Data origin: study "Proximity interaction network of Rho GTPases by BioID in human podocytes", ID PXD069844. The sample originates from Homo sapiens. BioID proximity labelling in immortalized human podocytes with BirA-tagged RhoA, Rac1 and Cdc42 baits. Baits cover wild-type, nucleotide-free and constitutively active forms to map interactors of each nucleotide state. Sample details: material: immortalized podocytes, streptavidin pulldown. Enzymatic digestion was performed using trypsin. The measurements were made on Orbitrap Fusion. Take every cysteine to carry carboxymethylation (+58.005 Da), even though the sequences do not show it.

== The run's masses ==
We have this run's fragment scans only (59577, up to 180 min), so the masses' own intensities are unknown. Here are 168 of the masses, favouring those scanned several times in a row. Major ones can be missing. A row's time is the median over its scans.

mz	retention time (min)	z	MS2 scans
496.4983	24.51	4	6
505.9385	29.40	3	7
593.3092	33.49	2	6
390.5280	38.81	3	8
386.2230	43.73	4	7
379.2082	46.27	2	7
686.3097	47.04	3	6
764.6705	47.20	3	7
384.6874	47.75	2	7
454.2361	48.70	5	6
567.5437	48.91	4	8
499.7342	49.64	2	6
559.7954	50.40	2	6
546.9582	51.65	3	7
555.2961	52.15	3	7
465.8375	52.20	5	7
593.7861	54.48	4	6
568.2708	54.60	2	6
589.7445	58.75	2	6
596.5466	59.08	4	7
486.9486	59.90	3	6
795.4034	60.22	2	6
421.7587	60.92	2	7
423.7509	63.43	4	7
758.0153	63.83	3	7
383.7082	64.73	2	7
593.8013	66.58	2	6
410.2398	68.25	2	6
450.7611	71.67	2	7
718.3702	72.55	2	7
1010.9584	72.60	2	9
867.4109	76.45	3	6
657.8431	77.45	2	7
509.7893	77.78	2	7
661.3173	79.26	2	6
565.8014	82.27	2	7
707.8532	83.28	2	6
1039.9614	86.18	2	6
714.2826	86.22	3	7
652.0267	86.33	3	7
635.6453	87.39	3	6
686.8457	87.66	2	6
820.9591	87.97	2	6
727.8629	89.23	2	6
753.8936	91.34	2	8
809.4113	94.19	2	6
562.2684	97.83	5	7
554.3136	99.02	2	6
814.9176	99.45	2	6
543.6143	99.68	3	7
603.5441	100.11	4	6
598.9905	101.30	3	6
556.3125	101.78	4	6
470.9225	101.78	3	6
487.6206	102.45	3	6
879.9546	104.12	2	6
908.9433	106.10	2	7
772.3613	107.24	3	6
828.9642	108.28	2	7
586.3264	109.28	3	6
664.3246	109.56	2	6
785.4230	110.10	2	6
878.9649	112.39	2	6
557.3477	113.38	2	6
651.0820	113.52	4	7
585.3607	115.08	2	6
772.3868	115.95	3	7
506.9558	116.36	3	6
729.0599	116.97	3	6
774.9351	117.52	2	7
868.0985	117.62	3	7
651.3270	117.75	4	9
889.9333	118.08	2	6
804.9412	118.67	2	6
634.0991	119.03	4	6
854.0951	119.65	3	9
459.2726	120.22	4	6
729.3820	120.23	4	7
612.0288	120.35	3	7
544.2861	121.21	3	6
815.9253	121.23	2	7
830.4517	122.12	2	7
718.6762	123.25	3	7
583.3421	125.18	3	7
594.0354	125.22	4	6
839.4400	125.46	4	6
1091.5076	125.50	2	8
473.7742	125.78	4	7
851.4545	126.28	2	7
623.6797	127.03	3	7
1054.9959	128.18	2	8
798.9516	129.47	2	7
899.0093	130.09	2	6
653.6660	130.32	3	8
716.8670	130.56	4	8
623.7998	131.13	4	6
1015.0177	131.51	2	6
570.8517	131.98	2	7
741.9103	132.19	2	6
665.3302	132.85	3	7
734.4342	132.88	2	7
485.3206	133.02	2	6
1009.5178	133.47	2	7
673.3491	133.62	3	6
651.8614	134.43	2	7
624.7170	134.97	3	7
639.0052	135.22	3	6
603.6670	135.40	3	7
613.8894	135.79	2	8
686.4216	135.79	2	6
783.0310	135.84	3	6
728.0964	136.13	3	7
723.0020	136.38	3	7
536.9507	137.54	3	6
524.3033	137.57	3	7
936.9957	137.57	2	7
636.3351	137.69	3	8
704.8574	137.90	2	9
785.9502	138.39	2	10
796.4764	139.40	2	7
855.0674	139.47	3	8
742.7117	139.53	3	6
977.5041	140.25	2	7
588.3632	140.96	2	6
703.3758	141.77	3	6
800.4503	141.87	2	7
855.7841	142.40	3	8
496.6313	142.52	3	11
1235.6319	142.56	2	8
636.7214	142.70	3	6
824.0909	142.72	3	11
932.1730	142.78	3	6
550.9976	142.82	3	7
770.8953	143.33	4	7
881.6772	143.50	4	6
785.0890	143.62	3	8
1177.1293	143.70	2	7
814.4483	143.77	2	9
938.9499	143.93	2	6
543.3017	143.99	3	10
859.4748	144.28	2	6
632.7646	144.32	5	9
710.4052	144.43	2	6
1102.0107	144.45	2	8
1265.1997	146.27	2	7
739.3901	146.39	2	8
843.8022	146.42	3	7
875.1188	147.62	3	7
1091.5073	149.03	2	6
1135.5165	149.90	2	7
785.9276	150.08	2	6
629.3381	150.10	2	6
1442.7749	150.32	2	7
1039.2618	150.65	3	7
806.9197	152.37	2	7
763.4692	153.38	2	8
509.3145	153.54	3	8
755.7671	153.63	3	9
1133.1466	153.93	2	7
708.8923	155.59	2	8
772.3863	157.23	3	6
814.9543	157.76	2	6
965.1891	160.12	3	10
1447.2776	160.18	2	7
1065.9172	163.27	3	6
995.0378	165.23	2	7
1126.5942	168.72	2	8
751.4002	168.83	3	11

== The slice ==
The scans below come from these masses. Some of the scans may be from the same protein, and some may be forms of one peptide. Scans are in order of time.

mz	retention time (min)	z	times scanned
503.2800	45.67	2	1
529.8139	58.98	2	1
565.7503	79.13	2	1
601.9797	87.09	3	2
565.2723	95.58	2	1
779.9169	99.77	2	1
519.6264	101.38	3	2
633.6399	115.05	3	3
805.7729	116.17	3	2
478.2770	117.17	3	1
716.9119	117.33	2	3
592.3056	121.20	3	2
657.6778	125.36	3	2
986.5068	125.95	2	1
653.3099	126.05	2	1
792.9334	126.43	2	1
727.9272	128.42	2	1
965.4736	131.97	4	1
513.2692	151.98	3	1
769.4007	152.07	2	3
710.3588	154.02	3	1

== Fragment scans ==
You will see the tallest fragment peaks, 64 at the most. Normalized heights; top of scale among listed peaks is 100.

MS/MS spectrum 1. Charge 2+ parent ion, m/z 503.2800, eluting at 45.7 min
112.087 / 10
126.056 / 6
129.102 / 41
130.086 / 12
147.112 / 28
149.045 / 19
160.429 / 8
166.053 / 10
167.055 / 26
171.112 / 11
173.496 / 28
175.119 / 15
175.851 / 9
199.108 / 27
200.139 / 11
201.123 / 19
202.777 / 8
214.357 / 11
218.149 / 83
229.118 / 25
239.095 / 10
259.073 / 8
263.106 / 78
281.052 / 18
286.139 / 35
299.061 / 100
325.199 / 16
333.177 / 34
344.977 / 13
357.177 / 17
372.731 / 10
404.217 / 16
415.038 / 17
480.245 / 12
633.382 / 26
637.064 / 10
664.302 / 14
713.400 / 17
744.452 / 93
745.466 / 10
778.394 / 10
First choice: none found

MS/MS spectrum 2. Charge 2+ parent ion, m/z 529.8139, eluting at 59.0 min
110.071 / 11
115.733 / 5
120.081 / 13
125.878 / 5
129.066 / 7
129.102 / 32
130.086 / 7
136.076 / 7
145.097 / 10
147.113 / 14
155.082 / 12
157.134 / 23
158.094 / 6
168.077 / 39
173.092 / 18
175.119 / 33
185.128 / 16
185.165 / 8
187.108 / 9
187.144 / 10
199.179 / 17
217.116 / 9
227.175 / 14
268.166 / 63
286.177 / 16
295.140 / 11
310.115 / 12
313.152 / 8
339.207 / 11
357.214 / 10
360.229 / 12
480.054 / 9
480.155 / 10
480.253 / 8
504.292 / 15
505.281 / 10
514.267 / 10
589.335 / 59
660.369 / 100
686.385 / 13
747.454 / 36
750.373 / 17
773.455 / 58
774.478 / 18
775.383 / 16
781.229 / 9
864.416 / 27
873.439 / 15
First choice: ATILAGTANVK
Assignment confidence: high
Not ruled out: none in contention
Protein: Golgin subfamily A member 5 (GOLGA5, Q8TBA6)
Ion assignments: y(1) = 147.113, y(3) = 360.229, y(6) = 589.335, y(7) = 660.369, y(8) = 773.455, b(2) = 173.092, b(3) = 286.177, y(1)-H2O = 129.102, y(1)-NH3 = 130.086, b(2)-H2O = 155.082, b(3)-H2O = 268.166, a(2) = 145.097, int. AG = 129.066, int. LA-CO = 157.134, int. LA = 185.128, int. IL-CO = 199.179, int. IL = 227.175

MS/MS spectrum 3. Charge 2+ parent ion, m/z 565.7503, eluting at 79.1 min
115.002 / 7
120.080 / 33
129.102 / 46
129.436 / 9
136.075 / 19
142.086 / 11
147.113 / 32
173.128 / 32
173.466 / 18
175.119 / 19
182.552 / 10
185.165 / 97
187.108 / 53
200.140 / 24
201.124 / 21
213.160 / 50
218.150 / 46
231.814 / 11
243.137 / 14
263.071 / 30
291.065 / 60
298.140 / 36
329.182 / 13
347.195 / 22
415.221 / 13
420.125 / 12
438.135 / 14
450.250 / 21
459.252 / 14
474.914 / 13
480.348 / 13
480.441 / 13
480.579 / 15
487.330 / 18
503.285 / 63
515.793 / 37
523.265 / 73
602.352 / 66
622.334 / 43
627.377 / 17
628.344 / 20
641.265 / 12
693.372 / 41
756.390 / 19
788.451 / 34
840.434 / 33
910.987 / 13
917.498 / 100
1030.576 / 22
First choice: CEFAVGYQR
Assignment confidence: high
Not ruled out: none in contention
Protein: Leucine--tRNA ligase, cytoplasmic (LARS1, Q9P2J5)
Ion assignments: y(1) = 175.119, y(4) = 523.265, y(5) = 622.334, y(6) = 693.372, y(7) = 840.434, b(2) = 291.065, b(3) = 438.135, b(3)-H2O = 420.125, a(2) = 263.071, imm F = 120.080, imm Y = 136.075

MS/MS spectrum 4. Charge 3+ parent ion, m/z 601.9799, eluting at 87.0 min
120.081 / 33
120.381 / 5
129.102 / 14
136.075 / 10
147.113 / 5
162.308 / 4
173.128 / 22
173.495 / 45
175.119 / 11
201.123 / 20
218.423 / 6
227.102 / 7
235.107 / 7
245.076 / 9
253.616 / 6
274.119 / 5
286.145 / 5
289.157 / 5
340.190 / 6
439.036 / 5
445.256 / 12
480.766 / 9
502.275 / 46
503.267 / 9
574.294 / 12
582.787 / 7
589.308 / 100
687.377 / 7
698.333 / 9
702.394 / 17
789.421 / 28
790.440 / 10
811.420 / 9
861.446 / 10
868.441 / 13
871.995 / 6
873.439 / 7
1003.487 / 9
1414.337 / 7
First choice: VEKDPELGFSISGGVGGR
Assignment confidence: high
Not ruled out: none in contention
Protein: Erbin (ERBIN, Q96RT1)
Ion assignments: y(1) = 175.119, y(3) = 289.157, y(5) = 445.256, y(6) = 502.275, y(7) = 589.308, y(8) = 702.394, y(9) = 789.421, b(6) = 698.333, b(7) = 811.420, b(8) = 868.441, b(3)-NH3 = 340.190, a(2) = 201.123, int. PE = 227.102, int. FS = 235.107, imm F = 120.081

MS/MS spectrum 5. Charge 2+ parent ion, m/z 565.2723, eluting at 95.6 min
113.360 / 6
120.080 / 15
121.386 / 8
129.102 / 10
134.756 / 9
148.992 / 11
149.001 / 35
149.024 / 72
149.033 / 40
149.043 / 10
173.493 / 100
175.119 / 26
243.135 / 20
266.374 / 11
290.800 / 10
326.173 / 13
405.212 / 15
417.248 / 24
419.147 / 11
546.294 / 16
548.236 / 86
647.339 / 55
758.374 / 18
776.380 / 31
First choice: [Gln->pyro-Glu]-QELETELER
Assignment confidence: high
Not ruled out: none in contention
Protein: Golgin subfamily A member 5 (GOLGA5, Q8TBA6)
Ion assignments: y(1) = 175.119, y(3) = 417.248, y(4) = 546.294, y(5) = 647.339, y(6) = 776.380, y(6)-H2O = 758.374, a(3) = 326.173

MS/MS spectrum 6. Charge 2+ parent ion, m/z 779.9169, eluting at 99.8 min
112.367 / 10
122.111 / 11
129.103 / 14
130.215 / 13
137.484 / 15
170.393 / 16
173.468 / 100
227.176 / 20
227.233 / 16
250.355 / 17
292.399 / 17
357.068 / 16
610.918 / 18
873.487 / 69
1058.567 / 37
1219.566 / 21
First choice: LLLCGGAPLSATTQR
Assignment confidence: fairly high
Not ruled out: none in contention
Protein: Fatty acid CoA ligase Acsl3 (ACSL3, O95573)
Ion assignments: y(8) = 873.487, y(11) = 1058.567, y(12) = 1219.566, b(2) = 227.176

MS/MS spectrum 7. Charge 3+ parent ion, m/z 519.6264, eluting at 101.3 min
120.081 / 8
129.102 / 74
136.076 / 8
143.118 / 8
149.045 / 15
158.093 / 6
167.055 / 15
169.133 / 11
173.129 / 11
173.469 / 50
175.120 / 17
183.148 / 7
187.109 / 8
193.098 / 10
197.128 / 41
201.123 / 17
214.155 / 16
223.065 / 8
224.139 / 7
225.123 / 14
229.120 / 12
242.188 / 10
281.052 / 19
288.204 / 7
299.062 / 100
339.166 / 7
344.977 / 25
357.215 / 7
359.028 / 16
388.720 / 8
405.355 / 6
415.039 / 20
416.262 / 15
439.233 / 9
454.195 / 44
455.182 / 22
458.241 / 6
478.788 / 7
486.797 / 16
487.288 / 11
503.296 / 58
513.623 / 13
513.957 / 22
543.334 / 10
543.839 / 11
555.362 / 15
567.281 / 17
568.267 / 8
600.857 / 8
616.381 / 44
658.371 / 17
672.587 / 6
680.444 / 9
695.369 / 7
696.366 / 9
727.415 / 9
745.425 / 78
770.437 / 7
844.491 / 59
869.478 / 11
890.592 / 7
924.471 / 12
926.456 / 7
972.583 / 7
First choice: QLDDLKVELSQLR
Assignment confidence: high
Not ruled out: none in contention
Protein: Large ribosomal subunit protein uL29 (RPL35, P42766)
Ion assignments: y(1) = 175.120, y(2) = 288.204, y(3) = 416.262, y(4) = 503.296, y(5) = 616.381, y(6) = 745.425, y(7) = 844.491, y(8) = 972.583, y(8)++ = 486.797, y(9)++ = 543.334, y(10)++ = 600.857, y(11)++ = 658.371, y(1)-NH3 = 158.093, y(6)-H2O = 727.415, b(2)-H2O = 224.139, b(2)-NH3 = 225.123, b(3)-H2O = 339.166, b(4)-H2O = 454.195, b(4)-NH3 = 455.182, b(5)-H2O = 567.281, b(5)-NH3 = 568.267, b(6)-H2O = 695.369, b(6)-NH3 = 696.366, b(8)-NH3 = 924.471, a(2) = 214.155, precursor-H2O+++ = 513.623, precursor-NH3+++ = 513.957, int. LS-CO = 173.129, int. LS = 201.123, int. LD = 229.120, int. LK = 242.188, int. DLK = 357.215, y(9)++ M+1 = 543.839

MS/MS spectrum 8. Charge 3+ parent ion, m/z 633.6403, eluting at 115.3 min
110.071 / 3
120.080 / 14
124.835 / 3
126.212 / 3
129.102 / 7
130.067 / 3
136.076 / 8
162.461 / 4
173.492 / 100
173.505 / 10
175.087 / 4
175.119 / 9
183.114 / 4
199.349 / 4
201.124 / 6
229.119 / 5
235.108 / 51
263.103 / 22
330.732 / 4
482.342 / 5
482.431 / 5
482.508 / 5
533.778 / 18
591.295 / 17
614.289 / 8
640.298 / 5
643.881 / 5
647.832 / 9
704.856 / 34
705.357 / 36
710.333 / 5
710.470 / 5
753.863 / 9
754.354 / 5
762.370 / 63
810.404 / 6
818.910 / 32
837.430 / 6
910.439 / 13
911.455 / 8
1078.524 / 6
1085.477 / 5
First choice: DFIDNLDRPPGSSYFR
Assignment confidence: high
Not ruled out: none in contention
Protein: Rab-like protein 6 (RABL6, Q3YEC7)
Ion assignments: y(1) = 175.119, y(8) = 910.439, y(9)++ = 533.778, y(10)++ = 591.295, y(11)++ = 647.832, y(12)++ = 704.856, y(13)++ = 762.370, y(14)++ = 818.910, b(2) = 263.103, y(13)-NH3++ = 753.863, y(14)-NH3++ = 810.404, a(2) = 235.108, int. ID-CO = 201.124, int. ID = 229.119, imm F = 120.080, imm Y = 136.076, y(12)++ M+1 = 705.357

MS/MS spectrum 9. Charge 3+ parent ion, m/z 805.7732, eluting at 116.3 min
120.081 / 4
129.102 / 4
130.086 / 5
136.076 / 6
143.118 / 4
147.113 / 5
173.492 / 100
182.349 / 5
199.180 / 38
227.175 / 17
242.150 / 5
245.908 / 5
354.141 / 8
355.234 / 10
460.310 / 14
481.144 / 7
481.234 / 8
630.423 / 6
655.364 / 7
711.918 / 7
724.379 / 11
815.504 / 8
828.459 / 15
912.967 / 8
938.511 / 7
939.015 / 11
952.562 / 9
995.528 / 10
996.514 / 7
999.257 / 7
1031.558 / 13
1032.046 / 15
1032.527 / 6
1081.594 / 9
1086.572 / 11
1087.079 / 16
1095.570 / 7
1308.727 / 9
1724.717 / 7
First choice: IIQANGYSFINIEHGQAVSLLK
Assignment confidence: high
Not ruled out: none in contention
Protein: Erbin (ERBIN, Q96RT1)
Ion assignments: y(1) = 147.113, y(4) = 460.310, y(6) = 630.423, y(8) = 815.504, y(9) = 952.562, y(10) = 1081.594, y(12) = 1308.727, y(15)++ = 828.459, y(17)++ = 938.511, y(18)++ = 995.528, b(2) = 227.175, b(3) = 355.234, y(1)-H2O = 129.102, y(1)-NH3 = 130.086, y(20)-NH3++ = 1086.572, a(2) = 199.180, int. IQ = 242.150, imm F = 120.081, imm Y = 136.076, y(17)++ M+1 = 939.015, y(20)-NH3++ M+1 = 1087.079

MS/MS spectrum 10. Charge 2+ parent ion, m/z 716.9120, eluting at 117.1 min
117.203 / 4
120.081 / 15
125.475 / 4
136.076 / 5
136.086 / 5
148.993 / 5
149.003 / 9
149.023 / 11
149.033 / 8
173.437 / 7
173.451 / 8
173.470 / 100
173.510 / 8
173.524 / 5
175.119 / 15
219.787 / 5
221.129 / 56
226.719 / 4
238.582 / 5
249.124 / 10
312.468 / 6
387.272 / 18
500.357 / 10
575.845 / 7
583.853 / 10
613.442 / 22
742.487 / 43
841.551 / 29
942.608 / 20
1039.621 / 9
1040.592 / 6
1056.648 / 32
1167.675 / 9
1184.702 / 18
First choice: TFQNTVELIIVR
Assignment confidence: high
Not ruled out: none in contention
Protein: Erbin (ERBIN, Q96RT1)
Ion assignments: y(1) = 175.119, y(3) = 387.272, y(4) = 500.357, y(5) = 613.442, y(6) = 742.487, y(7) = 841.551, y(8) = 942.608, y(9) = 1056.648, y(10) = 1184.702, b(2) = 249.124, y(9)-NH3 = 1039.621, y(10)-NH3 = 1167.675, y(10)-H2O++ = 583.853, a(2) = 221.129, imm F = 120.081

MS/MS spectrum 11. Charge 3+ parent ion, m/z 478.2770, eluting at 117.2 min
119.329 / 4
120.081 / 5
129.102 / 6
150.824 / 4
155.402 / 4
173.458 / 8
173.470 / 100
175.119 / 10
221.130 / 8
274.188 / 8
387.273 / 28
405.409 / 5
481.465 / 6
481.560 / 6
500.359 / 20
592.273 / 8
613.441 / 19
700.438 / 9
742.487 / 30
Same neutral mass as scan 10, in a different charge state and at about the same time. Recurring here: that scan's y(1), y(3), y(4), y(5) and y(6).
First choice: TFQNTVELIIVR
Assignment confidence: high
Not ruled out: none in contention
Protein: Erbin (ERBIN, Q96RT1)
Ion assignments: y(1) = 175.119, y(2) = 274.188, y(3) = 387.273, y(4) = 500.359, y(5) = 613.441, y(6) = 742.487, b(5) = 592.273, a(2) = 221.130, imm F = 120.081

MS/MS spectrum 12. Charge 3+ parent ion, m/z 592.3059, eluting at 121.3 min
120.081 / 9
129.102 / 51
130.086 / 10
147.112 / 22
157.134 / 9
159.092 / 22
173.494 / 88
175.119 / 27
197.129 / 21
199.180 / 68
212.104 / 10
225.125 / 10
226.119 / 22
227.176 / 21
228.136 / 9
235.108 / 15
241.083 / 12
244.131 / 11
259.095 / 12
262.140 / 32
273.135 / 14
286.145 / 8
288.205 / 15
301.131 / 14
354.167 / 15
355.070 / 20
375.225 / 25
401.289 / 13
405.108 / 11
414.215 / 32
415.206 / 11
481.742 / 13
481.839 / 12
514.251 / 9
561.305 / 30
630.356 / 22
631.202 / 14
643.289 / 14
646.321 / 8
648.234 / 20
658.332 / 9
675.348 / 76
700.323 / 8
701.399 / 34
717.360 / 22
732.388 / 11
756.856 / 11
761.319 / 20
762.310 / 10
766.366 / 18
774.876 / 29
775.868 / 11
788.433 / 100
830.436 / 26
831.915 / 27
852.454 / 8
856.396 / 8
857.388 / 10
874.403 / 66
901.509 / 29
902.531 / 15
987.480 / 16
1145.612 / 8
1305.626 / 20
First choice: ILDKCNEIINWLDK
Assignment confidence: high
Not ruled out: none in contention
Protein: Heat shock cognate 71 kDa protein (HSPA8, P11142)
Ion assignments: y(1) = 147.112, y(2) = 262.140, y(3) = 375.225, y(4) = 561.305, y(5) = 675.348, y(6) = 788.433, y(7) = 901.509, y(10) = 1305.626, y(11)++ = 717.360, y(12)++ = 774.876, b(2) = 227.176, b(7) = 874.403, b(8) = 987.480, y(1)-H2O = 129.102, y(1)-NH3 = 130.086, y(2)-H2O = 244.131, y(5)-NH3 = 658.332, y(12)-NH3++ = 766.366, b(7)-H2O = 856.396, a(2) = 199.180, int. IN = 228.136, int. NW-CO = 273.135, int. NW = 301.131, int. CNE = 405.108, int. INW = 414.215, imm W = 159.092

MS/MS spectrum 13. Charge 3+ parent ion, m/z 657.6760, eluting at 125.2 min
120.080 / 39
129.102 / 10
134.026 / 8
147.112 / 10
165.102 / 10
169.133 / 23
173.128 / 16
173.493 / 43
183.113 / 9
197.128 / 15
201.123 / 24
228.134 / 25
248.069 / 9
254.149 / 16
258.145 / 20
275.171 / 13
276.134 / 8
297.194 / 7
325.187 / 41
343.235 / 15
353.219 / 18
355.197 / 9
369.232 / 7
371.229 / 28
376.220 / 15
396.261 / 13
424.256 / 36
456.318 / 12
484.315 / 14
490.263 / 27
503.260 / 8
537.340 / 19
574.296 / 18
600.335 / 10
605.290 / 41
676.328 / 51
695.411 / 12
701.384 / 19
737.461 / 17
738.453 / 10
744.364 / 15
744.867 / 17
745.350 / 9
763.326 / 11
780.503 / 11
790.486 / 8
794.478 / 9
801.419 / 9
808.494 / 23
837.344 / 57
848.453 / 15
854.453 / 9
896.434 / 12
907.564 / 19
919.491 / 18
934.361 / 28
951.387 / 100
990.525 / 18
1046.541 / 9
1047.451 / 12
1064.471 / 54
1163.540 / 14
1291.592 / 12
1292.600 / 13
First choice: ISLGLPVGAVINCADNTGAK
Assignment confidence: high
Not ruled out: none in contention
Protein: Large ribosomal subunit protein uL14 (RPL23, P62829)
Ion assignments: y(1) = 147.112, y(3) = 275.171, y(4) = 376.220, y(5) = 490.263, y(6) = 605.290, y(7) = 676.328, y(8) = 837.344, y(9) = 951.387, y(10) = 1064.471, y(11) = 1163.540, y(13) = 1291.592, y(15)++ = 744.364, b(2) = 201.123, b(4) = 371.229, b(5) = 484.315, b(8) = 737.461, b(9) = 808.494, b(10) = 907.564, y(1)-H2O = 129.102, y(3)-NH3 = 258.145, y(9)-NH3 = 934.361, y(10)-NH3 = 1047.451, b(2)-H2O = 183.113, b(4)-H2O = 353.219, b(9)-H2O = 790.486, a(2) = 173.128, a(4) = 343.235, a(5) = 456.318, a(9) = 780.503, int. PV-CO = 169.133, int. PV = 197.128, int. IN = 228.134, int. PVG = 254.149, int. PVGA = 325.187, int. PVGAV = 424.256, int. PVGAVI = 537.340, y(15)++ M+1 = 744.867, y(13) M+1 = 1292.600

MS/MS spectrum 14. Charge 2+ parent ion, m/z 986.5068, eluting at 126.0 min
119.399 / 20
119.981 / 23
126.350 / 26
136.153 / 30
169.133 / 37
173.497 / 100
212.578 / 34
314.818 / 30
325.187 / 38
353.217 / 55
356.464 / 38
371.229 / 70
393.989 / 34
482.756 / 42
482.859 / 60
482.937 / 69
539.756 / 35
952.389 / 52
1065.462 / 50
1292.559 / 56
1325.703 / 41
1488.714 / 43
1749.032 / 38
First choice: ISLGLPVGAVINCADN[Deamidated]TGAK
Assignment confidence: very low
Not ruled out: ISLGLPVGAVIN[Deamidated]CADNTGAK [very low]
The doubt is over which residue is modified.
Protein: Large ribosomal subunit protein uL14 (RPL23, P62829), if the peptide is right
Ion assignments (best match): y(10) = 1065.462, y(13) = 1292.559, y(15) = 1488.714, b(4) = 371.229, b(4)-H2O = 353.217, int. PVGA = 325.187

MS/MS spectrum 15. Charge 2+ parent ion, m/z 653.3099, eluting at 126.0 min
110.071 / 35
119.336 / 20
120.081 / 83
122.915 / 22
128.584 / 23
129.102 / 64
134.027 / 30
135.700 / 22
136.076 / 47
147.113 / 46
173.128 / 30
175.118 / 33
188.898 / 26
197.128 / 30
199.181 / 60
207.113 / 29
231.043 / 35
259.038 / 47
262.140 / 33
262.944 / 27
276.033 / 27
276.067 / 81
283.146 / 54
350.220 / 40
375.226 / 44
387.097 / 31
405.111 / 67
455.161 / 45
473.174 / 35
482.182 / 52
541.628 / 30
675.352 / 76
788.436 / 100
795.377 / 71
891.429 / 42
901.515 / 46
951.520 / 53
Compared with scan 12, the neutral mass is about 469.29 Da lighter. Recurring here: scan 12's y(1), y(2), y(3), y(5), y(6) and y(7). Moved by the same mass: scan 12's b(7) to 405.111 (b(3) here).
First choice: CNEIINWLDK
Assignment confidence: high
Not ruled out: none in contention
Protein: Heat shock cognate 71 kDa protein (HSPA8, P11142)
Ion assignments: y(1) = 147.113, y(2) = 262.140, y(3) = 375.226, y(5) = 675.352, y(6) = 788.436, y(7) = 901.515, b(2) = 276.067, b(3) = 405.111, y(1)-H2O = 129.102, b(2)-NH3 = 259.038, b(3)-H2O = 387.097, a(1) = 134.027

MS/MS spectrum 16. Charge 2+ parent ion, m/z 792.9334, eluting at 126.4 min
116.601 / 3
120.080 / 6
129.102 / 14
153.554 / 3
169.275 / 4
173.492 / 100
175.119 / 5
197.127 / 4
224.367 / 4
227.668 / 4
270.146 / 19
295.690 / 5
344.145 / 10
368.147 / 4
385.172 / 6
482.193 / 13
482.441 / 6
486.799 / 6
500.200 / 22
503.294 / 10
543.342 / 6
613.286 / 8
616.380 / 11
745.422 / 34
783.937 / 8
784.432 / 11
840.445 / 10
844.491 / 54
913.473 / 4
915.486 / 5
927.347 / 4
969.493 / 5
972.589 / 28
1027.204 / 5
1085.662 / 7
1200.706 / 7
Against scan 7, this peptide measures about 27.99 Da heavier. Shared peaks include scan 7's y(1), y(4), y(5), y(6), y(7), y(8), y(8)++ and y(9)++.
First choice: [Formyl]-QLDDLKVELSQLR
Assignment confidence: fairly high
Not ruled out: none in contention
Protein: Large ribosomal subunit protein uL29 (RPL35, P42766)
Ion assignments: y(1) = 175.119, y(4) = 503.294, y(5) = 616.380, y(6) = 745.422, y(7) = 844.491, y(8) = 972.589, y(8)++ = 486.799, y(9) = 1085.662, y(9)++ = 543.342, y(10) = 1200.706, b(2) = 270.146, b(3) = 385.172, b(4) = 500.200, b(5) = 613.286, b(7) = 840.445, b(8) = 969.493, b(3)-NH3 = 368.147, b(4)-H2O = 482.193, precursor-H2O++ = 783.937, precursor-NH3++ = 784.432, int. LDD = 344.145

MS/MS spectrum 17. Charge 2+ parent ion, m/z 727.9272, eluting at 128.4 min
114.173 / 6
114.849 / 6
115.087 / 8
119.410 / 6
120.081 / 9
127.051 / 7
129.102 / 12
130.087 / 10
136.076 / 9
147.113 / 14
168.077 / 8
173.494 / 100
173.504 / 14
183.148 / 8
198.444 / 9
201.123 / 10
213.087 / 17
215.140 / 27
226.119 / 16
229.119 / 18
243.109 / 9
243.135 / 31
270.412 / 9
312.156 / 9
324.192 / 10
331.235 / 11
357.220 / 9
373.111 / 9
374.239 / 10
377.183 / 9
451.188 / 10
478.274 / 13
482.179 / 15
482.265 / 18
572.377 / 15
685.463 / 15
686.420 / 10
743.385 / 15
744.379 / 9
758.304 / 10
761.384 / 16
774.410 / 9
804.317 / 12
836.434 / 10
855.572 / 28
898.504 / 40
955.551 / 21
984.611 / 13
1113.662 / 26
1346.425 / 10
First choice: ELVEEGLLIQALK
Assignment confidence: high
Not ruled out: none in contention
Protein: Dynein regulatory complex protein 11 (IQCA1, Q86XH1)
Ion assignments: y(1) = 147.113, y(3) = 331.235, y(5) = 572.377, y(6) = 685.463, y(8) = 855.572, y(9) = 984.611, y(10) = 1113.662, b(2) = 243.135, y(1)-H2O = 129.102, y(1)-NH3 = 130.087, b(3)-H2O = 324.192, a(2) = 215.140
Likely co-fragmented peptide: TPSFGISAPQVSIPDVNVNLK (3+), giving y(3) = 374.239, y(6) = 686.420, b(8) = 761.384, y(8) = 898.504

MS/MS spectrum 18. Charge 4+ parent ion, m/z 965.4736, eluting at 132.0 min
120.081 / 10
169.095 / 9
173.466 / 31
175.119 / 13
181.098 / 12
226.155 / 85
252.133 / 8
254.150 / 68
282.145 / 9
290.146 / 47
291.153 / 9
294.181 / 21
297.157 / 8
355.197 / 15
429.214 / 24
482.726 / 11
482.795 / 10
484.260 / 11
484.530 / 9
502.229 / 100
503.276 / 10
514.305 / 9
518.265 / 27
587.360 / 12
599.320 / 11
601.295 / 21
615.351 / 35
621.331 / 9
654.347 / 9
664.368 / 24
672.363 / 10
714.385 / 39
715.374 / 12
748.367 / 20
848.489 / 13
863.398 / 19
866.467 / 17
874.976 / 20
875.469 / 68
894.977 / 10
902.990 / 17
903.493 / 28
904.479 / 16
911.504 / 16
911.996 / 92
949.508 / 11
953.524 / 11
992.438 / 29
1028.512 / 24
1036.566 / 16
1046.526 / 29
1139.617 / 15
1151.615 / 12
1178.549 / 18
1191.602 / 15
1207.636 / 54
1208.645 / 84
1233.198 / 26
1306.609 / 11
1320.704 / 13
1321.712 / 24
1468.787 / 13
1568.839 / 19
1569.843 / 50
First choice: LFGTSPATEAAPPPPEPVPAAEGPATVQSVEDFVPDDR
Assignment confidence: fairly high
Not ruled out: none in contention
Protein: Rab-like protein 6 (RABL6, Q3YEC7)
Ion assignments: y(1) = 175.119, y(2) = 290.146, y(4) = 502.229, y(5) = 601.295, y(6) = 748.367, y(7) = 863.398, y(8) = 992.438, y(10) = 1178.549, y(11) = 1306.609, b(11) = 1046.526, b(11)-H2O = 1028.512, int. PVP = 294.181, int. PPPPE = 518.265, imm F = 120.081

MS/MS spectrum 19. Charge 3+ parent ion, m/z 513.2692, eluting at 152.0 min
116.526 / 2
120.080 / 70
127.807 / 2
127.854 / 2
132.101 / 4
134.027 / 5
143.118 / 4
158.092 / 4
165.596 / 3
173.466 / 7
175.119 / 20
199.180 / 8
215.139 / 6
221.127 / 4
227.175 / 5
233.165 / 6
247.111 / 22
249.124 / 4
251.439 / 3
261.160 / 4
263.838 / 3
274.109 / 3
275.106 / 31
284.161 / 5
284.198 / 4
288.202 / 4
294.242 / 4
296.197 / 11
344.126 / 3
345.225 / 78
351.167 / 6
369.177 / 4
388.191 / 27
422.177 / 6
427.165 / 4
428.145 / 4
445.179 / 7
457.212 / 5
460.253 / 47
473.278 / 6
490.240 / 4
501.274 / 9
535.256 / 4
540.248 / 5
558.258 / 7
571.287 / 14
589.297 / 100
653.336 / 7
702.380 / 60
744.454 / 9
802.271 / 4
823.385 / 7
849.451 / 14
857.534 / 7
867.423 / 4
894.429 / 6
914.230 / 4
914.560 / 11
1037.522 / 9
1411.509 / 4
First choice: LCLISTFLEDGIR
Assignment confidence: high
Not ruled out: none in contention
Protein: Surfeit locus protein 4 (SURF4, O15260)
Ion assignments: y(1) = 175.119, y(2) = 288.202, y(3) = 345.225, y(4) = 460.253, y(5) = 589.297, y(6) = 702.380, y(7) = 849.451, y(9) = 1037.522, b(2) = 275.106, b(3) = 388.191, b(4) = 501.274, y(1)-NH3 = 158.092, y(5)-H2O = 571.287, a(2) = 247.111, a(4) = 473.278, int. LI-CO = 199.180, int. TF-CO = 221.127, int. LI = 227.175, int. FL-CO = 233.165, int. TF = 249.124, int. FL = 261.160, imm F = 120.080

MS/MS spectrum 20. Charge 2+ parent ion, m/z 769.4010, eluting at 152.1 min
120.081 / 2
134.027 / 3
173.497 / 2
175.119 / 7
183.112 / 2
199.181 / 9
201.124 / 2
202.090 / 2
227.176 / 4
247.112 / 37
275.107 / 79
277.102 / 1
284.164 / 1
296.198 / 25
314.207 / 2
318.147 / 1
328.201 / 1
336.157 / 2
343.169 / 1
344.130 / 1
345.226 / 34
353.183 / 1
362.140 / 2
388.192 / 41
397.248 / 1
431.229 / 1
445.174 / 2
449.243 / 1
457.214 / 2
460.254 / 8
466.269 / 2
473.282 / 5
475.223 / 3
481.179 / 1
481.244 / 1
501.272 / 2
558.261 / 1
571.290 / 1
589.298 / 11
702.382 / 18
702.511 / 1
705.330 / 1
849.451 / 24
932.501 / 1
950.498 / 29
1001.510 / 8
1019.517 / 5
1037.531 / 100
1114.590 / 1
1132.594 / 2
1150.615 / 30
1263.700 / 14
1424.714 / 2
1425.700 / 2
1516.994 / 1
The same neutral mass as scan 19, in a different charge state and at about the same time. Recurring here: that scan's b(4), y(1), y(3), y(4), y(5), y(6), y(7) and y(9).
First choice: LCLISTFLEDGIR
Assignment confidence: high
Not ruled out: none in contention
Protein: Surfeit locus protein 4 (SURF4, O15260)
Ion assignments: y(1) = 175.119, y(3) = 345.226, y(4) = 460.254, y(5) = 589.298, y(6) = 702.382, y(7) = 849.451, y(8) = 950.498, y(9) = 1037.531, y(10) = 1150.615, y(11) = 1263.700, y(12) = 1424.714, b(2) = 275.107, b(3) = 388.192, b(4) = 501.272, y(3)-NH3 = 328.201, y(5)-H2O = 571.290, y(9)-H2O = 1019.517, a(2) = 247.112, a(4) = 473.282, int. IS-H2O = 183.112, int. LI-CO = 199.181, int. IS = 201.124, int. LI = 227.176, int. LIS-H2O = 296.198, int. LIS = 314.207, int. STF-H2O = 318.147, int. STF = 336.157, int. ISTF = 449.243, int. CLIS = 475.223, imm F = 120.081

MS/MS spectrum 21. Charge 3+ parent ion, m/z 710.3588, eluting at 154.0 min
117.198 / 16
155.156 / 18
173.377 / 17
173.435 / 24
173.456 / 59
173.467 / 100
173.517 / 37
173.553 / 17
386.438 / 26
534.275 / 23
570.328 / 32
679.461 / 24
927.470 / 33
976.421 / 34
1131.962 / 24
First choice: TIQQVIEDIIANQEEEEK
Assignment confidence: low
Not ruled out: none in contention
Protein: Dynein regulatory complex protein 11 (IQCA1, Q86XH1), if the peptide is right
Ion assignments: y(8) = 976.421, b(5) = 570.328, b(8) = 927.470

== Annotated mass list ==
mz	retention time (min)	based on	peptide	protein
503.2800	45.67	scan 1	not assigned	-
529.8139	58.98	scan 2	ATILAGTANVK	GOLGA5
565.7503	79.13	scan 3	CEFAVGYQR	LARS1
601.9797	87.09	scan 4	VEKDPELGFSISGGVGGR	ERBIN
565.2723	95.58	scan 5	[Gln->pyro-Glu]-QELETELER	GOLGA5
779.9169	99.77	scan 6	LLLCGGAPLSATTQR	ACSL3
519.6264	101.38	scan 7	QLDDLKVELSQLR	RPL35
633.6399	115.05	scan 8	DFIDNLDRPPGSSYFR	RABL6
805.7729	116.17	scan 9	IIQANGYSFINIEHGQAVSLLK	ERBIN
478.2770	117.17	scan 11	TFQNTVELIIVR	ERBIN
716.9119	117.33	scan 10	TFQNTVELIIVR	ERBIN
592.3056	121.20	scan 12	ILDKCNEIINWLDK	HSPA8
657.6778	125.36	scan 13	ISLGLPVGAVINCADNTGAK	RPL23
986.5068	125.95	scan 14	ISLGLPVGAVINCADN[Deamidated]TGAK (only a guess)	RPL23, if the peptide is right
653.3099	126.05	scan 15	CNEIINWLDK	HSPA8
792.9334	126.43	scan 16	[Formyl]-QLDDLKVELSQLR	RPL35
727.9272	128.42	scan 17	ELVEEGLLIQALK	IQCA1
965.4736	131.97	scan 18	LFGTSPATEAAPPPPEPVPAAEGPATVQSVEDFVPDDR	RABL6
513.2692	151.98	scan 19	LCLISTFLEDGIR	SURF4
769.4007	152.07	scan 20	LCLISTFLEDGIR	SURF4
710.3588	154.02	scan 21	TIQQVIEDIIANQEEEEK (uncertain)	IQCA1, if the peptide is right

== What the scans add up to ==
- Scans 2 and 5: 2 peptides of Golgin subfamily A member 5 (GOLGA5, Q8TBA6). These scans cover residues 75-85 and 529-537 of its 731 residues.
- Scans 4, 9, 10 and 11: 3 peptides of Erbin (ERBIN, Q96RT1). These scans cover residues 1326-1343 and 1375-1408 of its 1412 residues.
- Scans 8 and 18: 2 peptides of Rab-like protein 6 (RABL6, Q3YEC7). These scans cover residues 193-208 and 361-398 of its 729 residues.
- Scans 12 and 15: 2 peptides of Heat shock cognate 71 kDa protein (HSPA8, P11142). These scans cover residues 570-583 of its 646 residues.